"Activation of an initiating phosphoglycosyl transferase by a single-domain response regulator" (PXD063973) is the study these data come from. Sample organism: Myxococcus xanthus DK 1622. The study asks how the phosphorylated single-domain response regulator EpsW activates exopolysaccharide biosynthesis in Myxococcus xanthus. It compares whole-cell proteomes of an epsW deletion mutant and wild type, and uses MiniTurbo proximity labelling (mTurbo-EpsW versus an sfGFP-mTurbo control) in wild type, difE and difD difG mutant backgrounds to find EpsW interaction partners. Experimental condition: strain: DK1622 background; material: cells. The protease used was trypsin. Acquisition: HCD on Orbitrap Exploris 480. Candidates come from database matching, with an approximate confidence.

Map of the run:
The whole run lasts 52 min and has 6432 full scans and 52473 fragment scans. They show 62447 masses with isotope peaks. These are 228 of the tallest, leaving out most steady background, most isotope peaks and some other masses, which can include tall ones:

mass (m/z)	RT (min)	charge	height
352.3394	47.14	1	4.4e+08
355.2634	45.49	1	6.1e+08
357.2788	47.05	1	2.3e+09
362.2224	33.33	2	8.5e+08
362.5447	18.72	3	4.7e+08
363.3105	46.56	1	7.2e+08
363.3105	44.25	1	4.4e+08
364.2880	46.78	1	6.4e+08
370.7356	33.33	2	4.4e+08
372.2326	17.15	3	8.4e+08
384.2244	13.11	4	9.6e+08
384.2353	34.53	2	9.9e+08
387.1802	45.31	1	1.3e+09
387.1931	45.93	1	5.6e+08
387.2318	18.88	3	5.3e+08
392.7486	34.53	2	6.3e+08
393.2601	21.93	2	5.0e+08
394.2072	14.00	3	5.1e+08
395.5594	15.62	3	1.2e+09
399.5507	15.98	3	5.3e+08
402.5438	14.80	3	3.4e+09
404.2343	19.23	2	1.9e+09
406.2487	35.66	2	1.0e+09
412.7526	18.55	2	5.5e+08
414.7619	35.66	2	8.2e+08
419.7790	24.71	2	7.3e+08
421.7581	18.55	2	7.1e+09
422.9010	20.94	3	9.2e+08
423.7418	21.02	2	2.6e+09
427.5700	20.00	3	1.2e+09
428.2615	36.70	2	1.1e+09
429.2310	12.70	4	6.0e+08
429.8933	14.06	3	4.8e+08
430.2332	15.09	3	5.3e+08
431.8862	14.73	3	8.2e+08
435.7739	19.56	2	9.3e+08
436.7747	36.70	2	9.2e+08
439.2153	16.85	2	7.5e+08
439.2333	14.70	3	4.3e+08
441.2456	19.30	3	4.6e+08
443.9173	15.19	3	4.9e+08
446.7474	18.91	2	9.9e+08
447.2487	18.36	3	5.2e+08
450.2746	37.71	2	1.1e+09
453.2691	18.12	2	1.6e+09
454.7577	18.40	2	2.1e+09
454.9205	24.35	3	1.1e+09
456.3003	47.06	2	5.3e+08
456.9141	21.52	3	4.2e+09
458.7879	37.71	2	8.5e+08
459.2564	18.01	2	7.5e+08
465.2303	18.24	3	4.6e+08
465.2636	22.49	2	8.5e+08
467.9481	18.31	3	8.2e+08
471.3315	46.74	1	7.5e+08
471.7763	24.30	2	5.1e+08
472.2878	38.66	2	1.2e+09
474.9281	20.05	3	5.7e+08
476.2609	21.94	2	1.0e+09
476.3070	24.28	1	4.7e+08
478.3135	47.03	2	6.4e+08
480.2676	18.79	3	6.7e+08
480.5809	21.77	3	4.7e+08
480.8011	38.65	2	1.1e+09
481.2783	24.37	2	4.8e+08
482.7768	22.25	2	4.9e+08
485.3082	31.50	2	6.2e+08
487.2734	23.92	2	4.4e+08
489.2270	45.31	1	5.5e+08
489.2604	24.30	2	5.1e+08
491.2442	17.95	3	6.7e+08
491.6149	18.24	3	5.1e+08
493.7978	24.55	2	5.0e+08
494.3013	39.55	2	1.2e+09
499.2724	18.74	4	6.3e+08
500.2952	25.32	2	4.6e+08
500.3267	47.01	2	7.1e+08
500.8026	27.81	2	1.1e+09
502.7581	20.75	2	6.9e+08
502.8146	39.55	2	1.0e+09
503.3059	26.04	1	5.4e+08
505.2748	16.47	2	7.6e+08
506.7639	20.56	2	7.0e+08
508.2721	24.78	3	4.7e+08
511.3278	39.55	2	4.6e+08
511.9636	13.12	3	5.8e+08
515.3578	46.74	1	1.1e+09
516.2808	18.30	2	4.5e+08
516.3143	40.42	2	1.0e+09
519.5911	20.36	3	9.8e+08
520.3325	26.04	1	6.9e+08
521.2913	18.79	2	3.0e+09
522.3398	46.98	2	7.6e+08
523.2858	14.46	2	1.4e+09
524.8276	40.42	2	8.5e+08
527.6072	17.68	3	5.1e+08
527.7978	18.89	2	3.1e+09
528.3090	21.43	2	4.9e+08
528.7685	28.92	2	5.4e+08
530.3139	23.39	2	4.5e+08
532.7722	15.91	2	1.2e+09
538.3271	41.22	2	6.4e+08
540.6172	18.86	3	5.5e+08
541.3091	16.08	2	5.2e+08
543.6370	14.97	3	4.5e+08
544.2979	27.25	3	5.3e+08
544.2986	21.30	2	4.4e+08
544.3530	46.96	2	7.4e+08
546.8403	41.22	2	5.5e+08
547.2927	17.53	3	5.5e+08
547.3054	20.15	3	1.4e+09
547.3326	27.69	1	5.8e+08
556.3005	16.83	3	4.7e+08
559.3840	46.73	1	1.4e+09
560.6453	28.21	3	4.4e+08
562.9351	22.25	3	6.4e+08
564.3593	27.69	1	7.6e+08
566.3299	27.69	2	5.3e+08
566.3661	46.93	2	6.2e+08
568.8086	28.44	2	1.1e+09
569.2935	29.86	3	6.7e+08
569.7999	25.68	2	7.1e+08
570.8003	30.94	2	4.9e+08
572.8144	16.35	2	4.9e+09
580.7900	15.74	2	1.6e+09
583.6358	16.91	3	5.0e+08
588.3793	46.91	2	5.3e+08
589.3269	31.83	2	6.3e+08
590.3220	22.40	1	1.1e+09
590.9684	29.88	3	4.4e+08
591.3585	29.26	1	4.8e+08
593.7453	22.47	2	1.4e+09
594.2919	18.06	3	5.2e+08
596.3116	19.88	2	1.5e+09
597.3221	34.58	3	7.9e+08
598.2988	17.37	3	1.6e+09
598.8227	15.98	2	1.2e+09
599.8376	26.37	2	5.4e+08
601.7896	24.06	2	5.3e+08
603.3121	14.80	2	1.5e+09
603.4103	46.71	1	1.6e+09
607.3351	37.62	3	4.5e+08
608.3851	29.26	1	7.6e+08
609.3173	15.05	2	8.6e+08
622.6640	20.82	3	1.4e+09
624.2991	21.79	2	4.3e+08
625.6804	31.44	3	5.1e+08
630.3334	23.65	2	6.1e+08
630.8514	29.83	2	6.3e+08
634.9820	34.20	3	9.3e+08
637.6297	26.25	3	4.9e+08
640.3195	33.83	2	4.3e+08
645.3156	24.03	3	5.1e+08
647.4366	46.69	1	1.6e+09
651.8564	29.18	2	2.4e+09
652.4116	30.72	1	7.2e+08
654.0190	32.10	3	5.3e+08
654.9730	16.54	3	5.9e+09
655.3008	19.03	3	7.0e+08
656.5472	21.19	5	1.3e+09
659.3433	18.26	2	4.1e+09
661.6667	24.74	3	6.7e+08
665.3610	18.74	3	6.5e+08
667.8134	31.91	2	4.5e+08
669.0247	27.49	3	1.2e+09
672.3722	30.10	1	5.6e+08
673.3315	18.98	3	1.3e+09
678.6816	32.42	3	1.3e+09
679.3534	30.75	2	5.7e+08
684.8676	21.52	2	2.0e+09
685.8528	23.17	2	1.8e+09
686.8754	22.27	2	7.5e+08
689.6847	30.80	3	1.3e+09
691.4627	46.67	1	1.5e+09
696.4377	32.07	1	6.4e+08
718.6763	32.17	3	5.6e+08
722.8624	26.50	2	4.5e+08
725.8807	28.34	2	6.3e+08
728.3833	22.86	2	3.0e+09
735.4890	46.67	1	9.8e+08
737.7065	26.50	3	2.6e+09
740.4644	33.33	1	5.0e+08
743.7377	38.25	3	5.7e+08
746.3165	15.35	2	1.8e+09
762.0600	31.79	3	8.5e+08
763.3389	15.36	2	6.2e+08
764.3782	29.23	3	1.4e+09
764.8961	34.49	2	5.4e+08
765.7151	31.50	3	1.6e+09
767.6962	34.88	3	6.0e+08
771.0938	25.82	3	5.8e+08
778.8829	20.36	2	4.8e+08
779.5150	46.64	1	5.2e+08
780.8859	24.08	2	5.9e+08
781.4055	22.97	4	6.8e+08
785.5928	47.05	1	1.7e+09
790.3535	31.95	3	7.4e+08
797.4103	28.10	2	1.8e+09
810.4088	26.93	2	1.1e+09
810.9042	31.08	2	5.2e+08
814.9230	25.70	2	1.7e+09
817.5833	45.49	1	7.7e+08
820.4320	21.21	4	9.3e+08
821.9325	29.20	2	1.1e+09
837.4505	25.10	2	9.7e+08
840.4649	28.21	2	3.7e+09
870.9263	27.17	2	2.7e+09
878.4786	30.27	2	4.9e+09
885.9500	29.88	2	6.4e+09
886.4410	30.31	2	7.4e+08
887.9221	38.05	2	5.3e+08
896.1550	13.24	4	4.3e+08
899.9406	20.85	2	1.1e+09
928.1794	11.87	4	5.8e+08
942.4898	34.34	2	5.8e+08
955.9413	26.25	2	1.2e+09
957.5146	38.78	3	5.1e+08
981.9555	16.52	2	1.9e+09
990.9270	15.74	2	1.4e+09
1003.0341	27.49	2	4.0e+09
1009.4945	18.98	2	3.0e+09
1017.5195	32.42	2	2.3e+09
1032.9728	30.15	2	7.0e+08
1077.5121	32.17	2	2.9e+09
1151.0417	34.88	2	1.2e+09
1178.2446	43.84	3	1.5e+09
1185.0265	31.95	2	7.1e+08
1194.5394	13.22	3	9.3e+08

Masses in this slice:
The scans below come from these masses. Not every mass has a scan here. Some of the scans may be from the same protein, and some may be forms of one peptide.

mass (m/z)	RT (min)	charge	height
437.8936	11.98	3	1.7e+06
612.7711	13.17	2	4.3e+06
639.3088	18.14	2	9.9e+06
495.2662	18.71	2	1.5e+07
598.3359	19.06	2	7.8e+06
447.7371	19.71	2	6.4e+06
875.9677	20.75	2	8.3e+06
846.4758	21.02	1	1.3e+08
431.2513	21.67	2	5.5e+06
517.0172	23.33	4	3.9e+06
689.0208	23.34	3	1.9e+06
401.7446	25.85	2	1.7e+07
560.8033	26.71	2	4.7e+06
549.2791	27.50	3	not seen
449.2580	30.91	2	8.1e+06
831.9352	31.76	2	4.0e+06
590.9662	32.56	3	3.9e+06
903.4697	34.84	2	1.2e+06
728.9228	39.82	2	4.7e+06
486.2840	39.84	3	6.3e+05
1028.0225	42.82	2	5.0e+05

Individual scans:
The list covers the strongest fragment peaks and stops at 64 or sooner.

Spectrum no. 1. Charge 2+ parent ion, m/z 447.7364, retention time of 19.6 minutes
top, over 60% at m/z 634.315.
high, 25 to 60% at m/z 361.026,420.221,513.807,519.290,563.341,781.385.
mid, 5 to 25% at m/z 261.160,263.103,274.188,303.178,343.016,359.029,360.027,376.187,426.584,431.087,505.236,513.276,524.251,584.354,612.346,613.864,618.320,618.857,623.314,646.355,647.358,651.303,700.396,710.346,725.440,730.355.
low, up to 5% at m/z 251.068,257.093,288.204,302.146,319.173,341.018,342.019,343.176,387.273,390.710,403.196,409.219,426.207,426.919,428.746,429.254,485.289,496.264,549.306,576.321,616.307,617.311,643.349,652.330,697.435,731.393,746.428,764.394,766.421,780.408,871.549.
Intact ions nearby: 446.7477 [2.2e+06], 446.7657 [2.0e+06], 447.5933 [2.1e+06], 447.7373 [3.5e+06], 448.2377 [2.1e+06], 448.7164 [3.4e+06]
Peptide: LFDVTSGR [0.99]
From: WD domain G-beta repeat protein (MXAN_1658, Q1DBR3)
Peak annotations: 261.160 = b2, 302.146 = y3-NH3, 319.173 = y3, 376.187 = b3, 403.196 = y4-NH3, 420.221 = y4, 519.290 = y5, 616.307 = y6-H2O, 634.315 = y6, 781.385 = y7
Apparently also in the isolation window: RGEIGVILSDQR [z=3] - 303.178 = y2, 505.236 = y4, 513.276 = b5, 612.346 = b6, 618.320 = y5

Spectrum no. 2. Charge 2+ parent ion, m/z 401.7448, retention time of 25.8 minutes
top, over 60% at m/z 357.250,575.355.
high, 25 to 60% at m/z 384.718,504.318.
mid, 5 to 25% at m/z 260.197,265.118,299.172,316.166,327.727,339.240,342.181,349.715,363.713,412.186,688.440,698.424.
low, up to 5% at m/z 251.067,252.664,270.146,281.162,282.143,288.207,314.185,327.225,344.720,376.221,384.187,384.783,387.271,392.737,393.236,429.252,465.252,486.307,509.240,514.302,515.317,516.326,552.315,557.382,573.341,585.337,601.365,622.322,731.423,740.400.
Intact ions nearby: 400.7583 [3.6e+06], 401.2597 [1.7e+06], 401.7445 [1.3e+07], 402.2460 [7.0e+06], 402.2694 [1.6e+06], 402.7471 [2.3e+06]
Peptide: NLAFPLK [0.98]
From: Sugar ABC transporter, ATP-binding protein (MXAN_7225, Q1CW85)
Peak annotations: 252.664 = y4^2, 260.197 = y2, 281.162 = b3-H2O, 282.143 = b3-NH3, 299.172 = b3, 316.166 = int. AFP, 339.240 = y3-H2O, 344.720 = y6^2, 357.250 = y3, 392.737 = precursor-H2O^2, 393.236 = precursor-NH3^2, 429.252 = int. LAFP, 486.307 = y4-H2O, 504.318 = y4, 575.355 = y5, 688.440 = y6

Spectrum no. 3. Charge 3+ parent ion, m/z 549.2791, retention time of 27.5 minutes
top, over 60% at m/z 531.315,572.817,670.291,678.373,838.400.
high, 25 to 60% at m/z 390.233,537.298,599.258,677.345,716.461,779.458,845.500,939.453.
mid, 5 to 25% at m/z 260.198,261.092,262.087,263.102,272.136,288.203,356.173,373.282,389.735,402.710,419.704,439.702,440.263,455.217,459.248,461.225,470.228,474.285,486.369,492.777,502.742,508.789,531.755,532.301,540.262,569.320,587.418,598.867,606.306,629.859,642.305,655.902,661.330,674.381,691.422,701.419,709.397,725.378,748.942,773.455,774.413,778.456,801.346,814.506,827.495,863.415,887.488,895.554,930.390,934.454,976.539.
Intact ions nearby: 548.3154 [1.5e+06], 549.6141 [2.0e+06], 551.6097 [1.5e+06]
Peptide: AHFQDAMEETLILK [0.99]
From: WD domain G-beta repeat protein (MXAN_1658, Q1DBR3)
Peak annotations: 260.198 = y2, 356.173 = b3, 373.282 = y3, 486.369 = y4, 587.418 = y5, 599.258 = b5, 642.305 = a6, 670.291 = b6, 716.461 = y6, 801.346 = b7, 827.495 = y7-H2O, 845.500 = y7, 930.390 = b8, 976.539 = y8

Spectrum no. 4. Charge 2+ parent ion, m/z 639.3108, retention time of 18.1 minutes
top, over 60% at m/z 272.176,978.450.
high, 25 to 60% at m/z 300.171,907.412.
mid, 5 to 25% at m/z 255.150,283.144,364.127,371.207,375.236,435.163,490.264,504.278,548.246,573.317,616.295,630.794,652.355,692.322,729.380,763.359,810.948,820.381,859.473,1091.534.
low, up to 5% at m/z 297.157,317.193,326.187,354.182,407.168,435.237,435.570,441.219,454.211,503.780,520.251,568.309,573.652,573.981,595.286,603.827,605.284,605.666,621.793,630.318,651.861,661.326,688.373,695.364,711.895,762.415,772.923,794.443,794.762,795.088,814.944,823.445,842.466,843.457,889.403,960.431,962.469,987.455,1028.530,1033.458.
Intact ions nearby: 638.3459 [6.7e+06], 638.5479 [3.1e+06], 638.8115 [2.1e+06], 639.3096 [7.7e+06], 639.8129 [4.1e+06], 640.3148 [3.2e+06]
Peptide: WLASGASDDTVR [0.99]
From: WD domain G-beta repeat protein (MXAN_1658, Q1DBR3)
Peak annotations: 272.176 = a2, 300.171 = b2, 371.207 = b3, 375.236 = y3, 454.211 = y9^2, 490.264 = y4, 605.284 = y5, 630.794 = precursor-NH3^2, 692.322 = y6, 763.359 = y7, 820.381 = y8, 889.403 = y9-H2O, 907.412 = y9, 960.431 = y10-H2O, 978.450 = y10, 1091.534 = y11

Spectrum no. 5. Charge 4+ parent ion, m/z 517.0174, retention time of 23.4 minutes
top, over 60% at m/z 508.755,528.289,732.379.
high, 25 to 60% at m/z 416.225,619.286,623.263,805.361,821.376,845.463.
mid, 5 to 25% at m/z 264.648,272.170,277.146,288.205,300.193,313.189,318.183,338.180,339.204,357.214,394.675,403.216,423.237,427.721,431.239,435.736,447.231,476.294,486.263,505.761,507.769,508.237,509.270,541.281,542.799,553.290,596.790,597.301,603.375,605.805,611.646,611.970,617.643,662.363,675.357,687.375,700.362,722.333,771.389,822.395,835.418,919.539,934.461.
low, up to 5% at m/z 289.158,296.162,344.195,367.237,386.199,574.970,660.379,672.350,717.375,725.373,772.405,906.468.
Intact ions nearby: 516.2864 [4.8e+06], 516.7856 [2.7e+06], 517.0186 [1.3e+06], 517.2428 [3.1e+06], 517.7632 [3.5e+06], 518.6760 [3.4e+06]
Peptide: TLEGHEQSVLTVAFHPSGR [0.90]
From: WD domain G-beta repeat protein (MXAN_1658, Q1DBR3)
Peak annotations: 277.146 = y5^2, 386.199 = y7^2, 416.225 = y4, 435.736 = y8^2, 486.263 = y9^2, 542.799 = y10^2, 553.290 = y5, 611.970 = b17^3, 617.643 = y17^3, 700.362 = y6, 771.389 = y7
Apparently also in the isolation window: SVLGFPGAQR [z=2] - 300.193 = b3, 357.214 = b4, 431.239 = y4, 528.289 = y5, 675.357 = y6, 732.379 = y7, 845.463 = y8

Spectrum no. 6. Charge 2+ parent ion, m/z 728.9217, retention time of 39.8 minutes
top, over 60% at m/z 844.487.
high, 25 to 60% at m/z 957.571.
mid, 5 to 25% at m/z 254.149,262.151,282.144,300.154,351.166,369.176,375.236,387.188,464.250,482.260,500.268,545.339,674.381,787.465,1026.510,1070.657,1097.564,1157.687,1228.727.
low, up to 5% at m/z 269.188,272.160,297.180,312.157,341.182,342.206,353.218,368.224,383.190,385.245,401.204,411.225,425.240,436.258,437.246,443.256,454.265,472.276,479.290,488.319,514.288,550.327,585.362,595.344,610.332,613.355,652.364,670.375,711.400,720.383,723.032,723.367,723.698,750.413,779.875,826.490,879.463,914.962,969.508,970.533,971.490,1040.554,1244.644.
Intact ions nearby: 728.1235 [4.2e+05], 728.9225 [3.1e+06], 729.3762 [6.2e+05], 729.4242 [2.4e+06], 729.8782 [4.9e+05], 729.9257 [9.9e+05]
Peptide: EVASLLGLEGLLSR [0.99]
From: Sugar ABC transporter, ATP-binding protein (MXAN_7225, Q1CW85)
Peak annotations: 262.151 = y2, 272.160 = a3, 282.144 = b3-H2O, 300.154 = b3, 369.176 = b4-H2O, 375.236 = y3, 385.245 = int. ASLL, 387.188 = b4, 472.276 = a5, 479.290 = y9^2, 482.260 = b5-H2O, 488.319 = y4, 500.268 = b5, 545.339 = y5, 585.362 = a6, 595.344 = b6-H2O, 613.355 = b6, 652.364 = b7-H2O, 670.375 = b7, 674.381 = y6, 787.465 = y7, 844.487 = y8, 957.571 = y9, 1070.657 = y10, 1157.687 = y11, 1228.727 = y12

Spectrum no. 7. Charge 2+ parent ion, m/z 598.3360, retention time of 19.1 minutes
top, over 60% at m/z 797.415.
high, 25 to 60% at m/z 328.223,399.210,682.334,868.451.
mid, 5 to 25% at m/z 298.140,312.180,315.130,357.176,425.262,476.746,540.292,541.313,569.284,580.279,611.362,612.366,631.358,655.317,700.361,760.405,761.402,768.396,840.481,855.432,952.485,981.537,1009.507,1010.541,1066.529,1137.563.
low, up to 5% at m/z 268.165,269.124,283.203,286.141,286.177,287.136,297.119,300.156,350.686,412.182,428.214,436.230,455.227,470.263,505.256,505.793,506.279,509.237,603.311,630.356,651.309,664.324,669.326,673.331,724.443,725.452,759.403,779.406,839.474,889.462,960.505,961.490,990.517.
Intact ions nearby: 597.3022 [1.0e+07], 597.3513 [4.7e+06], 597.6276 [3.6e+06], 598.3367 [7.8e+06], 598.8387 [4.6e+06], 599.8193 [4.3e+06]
Peptide: TLLAPPGEQAAK [0.90]
From: WD domain G-beta repeat protein (MXAN_1658, Q1DBR3)
Peak annotations: 297.119 = int. GEQ-H2O, 315.130 = int. GEQ, 328.223 = b3, 350.686 = y7^2, 399.210 = y8^2, 412.182 = int. PGEQ, 509.237 = int. PPGEQ, 603.311 = y6, 700.361 = y7, 779.406 = y8-H2O, 797.415 = y8, 868.451 = y9, 961.490 = b10-NH3, 981.537 = y10
Apparently also in the isolation window: IAGIDLPPNKR [z=2] - 470.263 = b5, 611.362 = y5, 724.443 = y6, 839.474 = y7

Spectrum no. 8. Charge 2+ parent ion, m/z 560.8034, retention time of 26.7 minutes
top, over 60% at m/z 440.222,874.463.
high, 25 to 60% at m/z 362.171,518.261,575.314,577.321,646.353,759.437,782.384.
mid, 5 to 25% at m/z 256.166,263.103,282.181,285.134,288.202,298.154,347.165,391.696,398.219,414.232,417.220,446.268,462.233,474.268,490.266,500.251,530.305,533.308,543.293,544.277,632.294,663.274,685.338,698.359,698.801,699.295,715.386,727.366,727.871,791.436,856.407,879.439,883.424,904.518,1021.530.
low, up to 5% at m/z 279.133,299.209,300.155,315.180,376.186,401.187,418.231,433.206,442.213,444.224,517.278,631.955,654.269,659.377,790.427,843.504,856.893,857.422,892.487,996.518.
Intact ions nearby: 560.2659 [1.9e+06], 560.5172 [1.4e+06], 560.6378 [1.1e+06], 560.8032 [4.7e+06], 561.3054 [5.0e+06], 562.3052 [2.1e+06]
Peptide: VFDLATGELR [0.99]
From: WD domain G-beta repeat protein (MXAN_1658, Q1DBR3)
Peak annotations: 288.202 = y2, 300.155 = int. DLA, 362.171 = b3, 376.186 = int. FDL, 474.268 = y4, 575.314 = y5, 646.353 = y6, 759.437 = y7, 874.463 = y8, 1021.530 = y9

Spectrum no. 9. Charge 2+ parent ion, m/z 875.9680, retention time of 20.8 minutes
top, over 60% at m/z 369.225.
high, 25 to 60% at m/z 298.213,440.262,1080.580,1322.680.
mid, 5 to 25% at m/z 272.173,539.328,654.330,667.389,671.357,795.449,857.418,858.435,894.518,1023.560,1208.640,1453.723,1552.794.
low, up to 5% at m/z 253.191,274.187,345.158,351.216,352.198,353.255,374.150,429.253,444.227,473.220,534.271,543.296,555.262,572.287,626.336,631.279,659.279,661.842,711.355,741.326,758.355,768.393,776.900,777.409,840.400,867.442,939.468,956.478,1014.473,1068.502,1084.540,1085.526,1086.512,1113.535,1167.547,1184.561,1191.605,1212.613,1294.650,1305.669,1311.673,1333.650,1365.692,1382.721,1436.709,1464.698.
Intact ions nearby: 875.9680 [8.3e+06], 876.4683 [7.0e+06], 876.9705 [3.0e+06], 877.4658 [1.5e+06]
Peptide: VVVMNQGEVQQVAPPR [0.99]
From: Sugar ABC transporter, ATP-binding protein (MXAN_7225, Q1CW85)
Peak annotations: 272.173 = y2, 298.213 = b3, 345.158 = int. VMN, 351.216 = y3-H2O, 352.198 = y3-NH3, 369.225 = y3, 374.150 = int. MNQ, 429.253 = b4, 440.262 = y4, 444.227 = int. VVMN, 473.220 = int. VMNQ, 539.328 = y5, 543.296 = b5, 654.330 = b6-NH3, 661.842 = y12^2, 667.389 = y6, 671.357 = b6, 711.355 = b7-NH3, 768.393 = y14-NH3^2, 776.900 = y14^2, 777.409 = y14^2+i, 795.449 = y7, 840.400 = b8-NH3, 857.418 = b8, 894.518 = y8, 939.468 = b9-NH3, 1023.560 = y9, 1080.580 = y10, 1084.540 = b10, 1191.605 = y11-NH3, 1208.640 = y11, 1212.613 = b11, 1294.650 = b12-NH3, 1311.673 = b12, 1322.680 = y12, 1365.692 = b13-NH3, 1382.721 = b13, 1436.709 = y13-NH3, 1453.723 = y13, 1552.794 = y14

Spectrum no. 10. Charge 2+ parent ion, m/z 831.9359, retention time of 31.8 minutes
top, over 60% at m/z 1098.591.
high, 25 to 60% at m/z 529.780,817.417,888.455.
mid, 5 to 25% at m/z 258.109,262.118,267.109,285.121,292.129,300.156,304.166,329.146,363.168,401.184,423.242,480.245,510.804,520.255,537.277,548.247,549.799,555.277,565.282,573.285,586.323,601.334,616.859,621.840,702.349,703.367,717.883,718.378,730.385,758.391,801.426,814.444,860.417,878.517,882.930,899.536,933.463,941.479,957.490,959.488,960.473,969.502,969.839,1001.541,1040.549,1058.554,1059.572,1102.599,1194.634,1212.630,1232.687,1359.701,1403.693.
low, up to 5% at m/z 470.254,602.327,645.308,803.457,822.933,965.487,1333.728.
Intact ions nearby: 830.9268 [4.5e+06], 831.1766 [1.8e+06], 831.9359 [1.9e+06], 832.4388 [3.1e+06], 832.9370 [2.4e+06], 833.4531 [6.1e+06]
Peptide: DFQAVTLQGQLTWR [0.90]
From: SPFH/band 7 domain protein (MXAN_6542, Q1CY59)
Peak annotations: 363.168 = a3, 601.334 = y10^2, 822.933 = precursor-H2O^2, 888.455 = y7, 960.473 = b9, 1001.541 = y8, 1102.599 = y9

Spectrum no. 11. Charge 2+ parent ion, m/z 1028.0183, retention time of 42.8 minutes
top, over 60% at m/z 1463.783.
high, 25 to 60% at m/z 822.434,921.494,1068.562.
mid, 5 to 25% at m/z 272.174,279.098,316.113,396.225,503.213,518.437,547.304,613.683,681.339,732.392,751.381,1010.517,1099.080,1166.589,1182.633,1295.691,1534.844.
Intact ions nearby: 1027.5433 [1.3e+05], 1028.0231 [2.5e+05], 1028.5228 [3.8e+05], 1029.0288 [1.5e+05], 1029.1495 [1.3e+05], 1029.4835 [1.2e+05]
Peptide: ELYDAPANLFVAGFFGAPR [0.99]
From: Sugar ABC transporter, ATP-binding protein (MXAN_7225, Q1CW85)
Peak annotations: 272.174 = y2, 279.098 = int. YD, 396.225 = int. PANL, 503.213 = b4-H2O, 547.304 = y5, 732.392 = y14^2, 751.381 = y7, 822.434 = y8, 921.494 = y9, 1068.562 = y10, 1295.691 = y12, 1463.783 = y14, 1534.844 = y15

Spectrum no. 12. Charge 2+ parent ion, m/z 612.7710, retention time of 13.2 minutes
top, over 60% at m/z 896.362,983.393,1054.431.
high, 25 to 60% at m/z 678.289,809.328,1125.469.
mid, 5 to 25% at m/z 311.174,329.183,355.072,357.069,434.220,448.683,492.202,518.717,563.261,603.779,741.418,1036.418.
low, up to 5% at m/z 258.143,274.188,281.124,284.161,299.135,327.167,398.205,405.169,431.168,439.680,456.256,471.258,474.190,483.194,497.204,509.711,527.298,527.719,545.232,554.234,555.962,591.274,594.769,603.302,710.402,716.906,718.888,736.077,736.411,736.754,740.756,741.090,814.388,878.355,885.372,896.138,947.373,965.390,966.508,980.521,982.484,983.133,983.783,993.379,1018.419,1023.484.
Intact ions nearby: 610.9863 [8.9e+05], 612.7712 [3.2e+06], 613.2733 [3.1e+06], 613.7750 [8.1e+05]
Peptide: VAASSMDEC[Carbamidomethyl]VR [0.99]
From: WD domain G-beta repeat protein (MXAN_1658, Q1DBR3)
Peak annotations: 274.188 = y2, 311.174 = b4-H2O, 329.183 = b4, 398.205 = b5-H2O, 405.169 = y6^2, 434.220 = y3, 439.680 = y7-H2O^2, 448.683 = y7^2, 483.194 = y8-H2O^2, 492.202 = y8^2, 518.717 = y9-H2O^2, 527.719 = y9^2, 554.234 = y10-H2O^2, 563.261 = y4, 678.289 = y5, 809.328 = y6, 878.355 = y7-H2O, 896.362 = y7, 965.390 = y8-H2O, 983.393 = y8, 1036.418 = y9-H2O, 1054.431 = y9, 1125.469 = y10

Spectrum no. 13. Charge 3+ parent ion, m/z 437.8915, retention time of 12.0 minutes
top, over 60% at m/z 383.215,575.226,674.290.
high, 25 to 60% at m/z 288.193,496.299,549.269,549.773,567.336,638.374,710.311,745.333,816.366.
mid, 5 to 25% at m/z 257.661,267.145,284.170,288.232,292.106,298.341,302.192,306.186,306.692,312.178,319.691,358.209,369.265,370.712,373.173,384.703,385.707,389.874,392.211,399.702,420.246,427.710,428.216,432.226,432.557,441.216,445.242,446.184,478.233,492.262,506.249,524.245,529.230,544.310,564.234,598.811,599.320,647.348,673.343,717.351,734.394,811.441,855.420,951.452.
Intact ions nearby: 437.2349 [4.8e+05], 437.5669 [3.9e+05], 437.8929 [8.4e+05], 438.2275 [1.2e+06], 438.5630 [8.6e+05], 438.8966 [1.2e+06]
Peptide: RC[Carbamidomethyl]EEVAALAHR [0.99]
From: Uncharacterized protein (MXAN_3360, Q1D716)
Peak annotations: 284.170 = y5^2, 312.178 = y2, 319.691 = y6^2, 373.173 = b6^2, 383.215 = y3, 446.184 = b3, 496.299 = y4, 567.336 = y5, 575.226 = b4, 638.374 = y6, 674.290 = b5, 745.333 = b6, 816.366 = b7

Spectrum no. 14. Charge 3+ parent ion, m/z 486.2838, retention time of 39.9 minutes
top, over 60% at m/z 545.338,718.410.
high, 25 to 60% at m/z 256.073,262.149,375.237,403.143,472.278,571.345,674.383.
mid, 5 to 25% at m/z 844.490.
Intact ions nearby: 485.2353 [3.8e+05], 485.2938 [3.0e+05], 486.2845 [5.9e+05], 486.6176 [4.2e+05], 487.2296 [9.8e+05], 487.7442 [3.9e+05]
The same neutral mass as scan 6, in a different charge state and at about the same time. Recurring here: that scan's y2, y3, y5, y6 and y8.
Peptide: EVASLLGLEGLLSR [0.90]
From: Sugar ABC transporter, ATP-binding protein (MXAN_7225, Q1CW85)
Peak annotations: 262.149 = y2, 375.237 = y3, 545.338 = y5, 674.383 = y6, 844.490 = y8

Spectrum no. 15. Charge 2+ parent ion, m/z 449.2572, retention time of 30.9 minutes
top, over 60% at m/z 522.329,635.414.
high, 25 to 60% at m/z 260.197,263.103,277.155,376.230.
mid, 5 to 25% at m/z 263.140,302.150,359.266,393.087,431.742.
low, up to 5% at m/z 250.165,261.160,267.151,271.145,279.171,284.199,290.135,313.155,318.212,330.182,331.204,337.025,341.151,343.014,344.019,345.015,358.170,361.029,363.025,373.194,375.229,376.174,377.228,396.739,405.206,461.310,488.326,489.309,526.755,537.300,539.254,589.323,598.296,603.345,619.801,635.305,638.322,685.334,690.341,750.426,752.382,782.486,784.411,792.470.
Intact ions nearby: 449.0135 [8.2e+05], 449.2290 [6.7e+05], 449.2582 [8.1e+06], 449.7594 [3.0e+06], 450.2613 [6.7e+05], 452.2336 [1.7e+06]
Peptide: DFLYVLK [0.99]
From: WD domain G-beta repeat protein (MXAN_1658, Q1DBR3)
Peak annotations: 260.197 = y2, 261.160 = int. FL, 263.103 = b2, 263.140 = int. YV, 277.155 = int. LY, 318.212 = y5^2, 359.266 = y3, 489.309 = int. LYVL, 522.329 = y4, 539.254 = b4, 635.414 = y5, 638.322 = b5, 782.486 = y6

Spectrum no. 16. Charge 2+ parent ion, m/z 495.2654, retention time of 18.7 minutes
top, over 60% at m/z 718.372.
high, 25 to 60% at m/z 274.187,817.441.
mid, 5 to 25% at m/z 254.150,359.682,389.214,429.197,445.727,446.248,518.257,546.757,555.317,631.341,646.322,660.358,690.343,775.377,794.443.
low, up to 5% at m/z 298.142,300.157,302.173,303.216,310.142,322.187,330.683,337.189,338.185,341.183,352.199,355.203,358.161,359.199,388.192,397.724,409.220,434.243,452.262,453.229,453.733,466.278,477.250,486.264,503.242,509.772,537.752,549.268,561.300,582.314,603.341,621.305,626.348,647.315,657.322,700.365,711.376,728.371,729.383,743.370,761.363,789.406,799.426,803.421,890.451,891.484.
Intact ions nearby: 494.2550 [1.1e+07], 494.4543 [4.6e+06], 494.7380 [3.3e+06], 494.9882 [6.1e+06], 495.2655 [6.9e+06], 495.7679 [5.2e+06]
Peptide: ATVSLEDVR [0.99]
From: Sugar ABC transporter, ATP-binding protein (MXAN_7225, Q1CW85)
Peak annotations: 254.150 = b3-H2O, 274.187 = y2, 341.183 = b4-H2O, 389.214 = y3, 409.220 = y7^2, 486.264 = precursor-H2O^2, 518.257 = y4, 631.341 = y5, 700.365 = y6-H2O, 718.372 = y6, 799.426 = y7-H2O, 817.441 = y7
Apparently also in the isolation window: IEDALDNLSDTEGHYKR [z=4] - 303.216 = y2, 358.161 = b3, 429.197 = b4, 466.278 = y3, 603.341 = y4, 660.358 = y5, 890.451 = y7

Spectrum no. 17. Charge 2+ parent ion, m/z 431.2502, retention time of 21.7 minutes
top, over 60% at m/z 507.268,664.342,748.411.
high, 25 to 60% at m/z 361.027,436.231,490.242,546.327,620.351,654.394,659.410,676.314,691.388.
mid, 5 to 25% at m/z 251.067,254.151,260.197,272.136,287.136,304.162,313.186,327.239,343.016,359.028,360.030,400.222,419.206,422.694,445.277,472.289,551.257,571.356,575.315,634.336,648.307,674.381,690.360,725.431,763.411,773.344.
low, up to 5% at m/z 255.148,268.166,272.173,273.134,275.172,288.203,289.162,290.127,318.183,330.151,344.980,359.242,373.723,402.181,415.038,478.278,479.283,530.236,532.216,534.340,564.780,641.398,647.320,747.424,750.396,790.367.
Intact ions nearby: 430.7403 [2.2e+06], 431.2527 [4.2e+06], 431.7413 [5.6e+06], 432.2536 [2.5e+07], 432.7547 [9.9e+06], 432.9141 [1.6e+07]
Peptide: LGALAFNR [0.99]
From: WD domain G-beta repeat protein (MXAN_1658, Q1DBR3)
Peak annotations: 272.136 = y2-NH3, 289.162 = y2, 313.186 = int. GALA, 419.206 = y3-NH3, 436.231 = y3, 490.242 = y4-NH3, 507.268 = y4, 620.351 = y5, 691.388 = y6, 748.411 = y7

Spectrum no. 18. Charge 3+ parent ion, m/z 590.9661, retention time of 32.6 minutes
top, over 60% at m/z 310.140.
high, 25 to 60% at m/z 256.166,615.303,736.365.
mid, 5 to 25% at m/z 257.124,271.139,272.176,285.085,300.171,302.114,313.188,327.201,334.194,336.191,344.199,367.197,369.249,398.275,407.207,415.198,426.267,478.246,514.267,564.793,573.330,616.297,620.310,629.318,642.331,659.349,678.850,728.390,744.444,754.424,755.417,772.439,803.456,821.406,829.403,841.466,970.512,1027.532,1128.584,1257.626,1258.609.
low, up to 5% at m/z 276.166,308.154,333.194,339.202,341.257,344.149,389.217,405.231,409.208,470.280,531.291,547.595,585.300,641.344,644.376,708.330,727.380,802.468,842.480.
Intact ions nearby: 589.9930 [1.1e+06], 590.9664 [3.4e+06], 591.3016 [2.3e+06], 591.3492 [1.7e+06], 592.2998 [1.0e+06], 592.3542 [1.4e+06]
Peptide: IWDVETGELLHAMTR [0.99]
From: WD domain G-beta repeat protein (MXAN_1658, Q1DBR3)
Peak annotations: 272.176 = a2, 276.166 = y2, 300.171 = b2, 302.114 = int. WD, 308.154 = y5^2, 407.207 = y3, 415.198 = b3, 478.246 = y4, 514.267 = b4, 564.793 = y10^2, 615.303 = y5, 620.310 = y11-H2O^2, 629.318 = y11^2, 678.850 = y12^2, 728.390 = y6, 736.365 = y13^2, 829.403 = y14^2, 841.466 = y7, 970.512 = y8, 1027.532 = y9, 1128.584 = y10, 1257.626 = y11

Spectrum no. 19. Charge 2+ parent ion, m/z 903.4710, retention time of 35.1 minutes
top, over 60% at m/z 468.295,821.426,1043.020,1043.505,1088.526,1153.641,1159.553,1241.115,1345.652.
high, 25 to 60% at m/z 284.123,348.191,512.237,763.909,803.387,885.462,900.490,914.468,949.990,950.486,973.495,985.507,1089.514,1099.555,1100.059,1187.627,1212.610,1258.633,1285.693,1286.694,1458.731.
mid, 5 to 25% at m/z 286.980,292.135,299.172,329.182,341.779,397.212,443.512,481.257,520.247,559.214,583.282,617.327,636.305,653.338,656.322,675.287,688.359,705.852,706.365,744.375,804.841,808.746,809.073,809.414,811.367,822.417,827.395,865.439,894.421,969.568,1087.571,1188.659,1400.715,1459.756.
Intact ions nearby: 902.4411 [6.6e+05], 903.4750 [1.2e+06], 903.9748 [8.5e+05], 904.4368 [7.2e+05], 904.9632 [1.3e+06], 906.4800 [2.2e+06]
Peptide: TFVLSVADGLDAEALER [0.99]
From: Uncharacterized protein (MXAN_3360, Q1D716)
Peak annotations: 348.191 = b3, 617.327 = y5, 688.359 = y6, 803.387 = y7, 973.495 = y9, 1088.526 = y10, 1159.553 = y11, 1258.633 = y12, 1345.652 = y13, 1458.731 = y14

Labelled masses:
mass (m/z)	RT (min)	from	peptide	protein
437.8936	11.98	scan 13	RC[Carbamidomethyl]EEVAALAHR	Uncharacterized protein (Q1D716)
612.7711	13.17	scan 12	VAASSMDEC[Carbamidomethyl]VR	WD domain G-beta repeat protein (Q1DBR3)
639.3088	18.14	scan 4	WLASGASDDTVR	WD domain G-beta repeat protein (Q1DBR3)
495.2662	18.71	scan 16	ATVSLEDVR	Sugar ABC transporter, ATP-binding protein (Q1CW85)
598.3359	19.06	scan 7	TLLAPPGEQAAK	WD domain G-beta repeat protein (Q1DBR3)
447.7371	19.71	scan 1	LFDVTSGR	WD domain G-beta repeat protein (Q1DBR3)
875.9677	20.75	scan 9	VVVMNQGEVQQVAPPR	Sugar ABC transporter, ATP-binding protein (Q1CW85)
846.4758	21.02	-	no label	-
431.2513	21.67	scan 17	LGALAFNR	WD domain G-beta repeat protein (Q1DBR3)
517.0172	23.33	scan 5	TLEGHEQSVLTVAFHPSGR	WD domain G-beta repeat protein (Q1DBR3)
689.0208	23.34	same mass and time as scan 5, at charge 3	TLEGHEQSVLTVAFHPSGR	WD domain G-beta repeat protein (Q1DBR3)
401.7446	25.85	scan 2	NLAFPLK	Sugar ABC transporter, ATP-binding protein (Q1CW85)
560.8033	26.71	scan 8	VFDLATGELR	WD domain G-beta repeat protein (Q1DBR3)
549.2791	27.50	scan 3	AHFQDAMEETLILK	WD domain G-beta repeat protein (Q1DBR3)
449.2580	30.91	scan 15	DFLYVLK	WD domain G-beta repeat protein (Q1DBR3)
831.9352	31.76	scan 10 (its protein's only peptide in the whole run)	DFQAVTLQGQLTWR	SPFH/band 7 domain protein (Q1CY59) (rests on one peptide)
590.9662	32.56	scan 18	IWDVETGELLHAMTR	WD domain G-beta repeat protein (Q1DBR3)
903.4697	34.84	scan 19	TFVLSVADGLDAEALER	Uncharacterized protein (Q1D716)
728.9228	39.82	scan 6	EVASLLGLEGLLSR	Sugar ABC transporter, ATP-binding protein (Q1CW85)
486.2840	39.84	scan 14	EVASLLGLEGLLSR	Sugar ABC transporter, ATP-binding protein (Q1CW85)
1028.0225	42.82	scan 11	ELYDAPANLFVAGFFGAPR	Sugar ABC transporter, ATP-binding protein (Q1CW85)

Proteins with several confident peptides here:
- Scans 1, 3, 4, 5, 7, 8, 12, 15, 17 and 18: 10 peptides of WD domain G-beta repeat protein (MXAN_1658, Q1DBR3). These scans cover residues 190-204, 232-239, 243-273, 343-350, 496-507, 653-663, 703-712, 750-763 and 776-782 of its 786 residues.
- Scans 2, 6, 9, 11, 14 and 16: 5 peptides of Sugar ABC transporter, ATP-binding protein (MXAN_7225, Q1CW85). These scans cover residues 2-10, 96-102, 117-130 and 205-239 of its 337 residues.
- Scans 13 and 19: 2 peptides of Uncharacterized protein (MXAN_3360, Q1D716). These scans cover residues 247-274 of its 322 residues.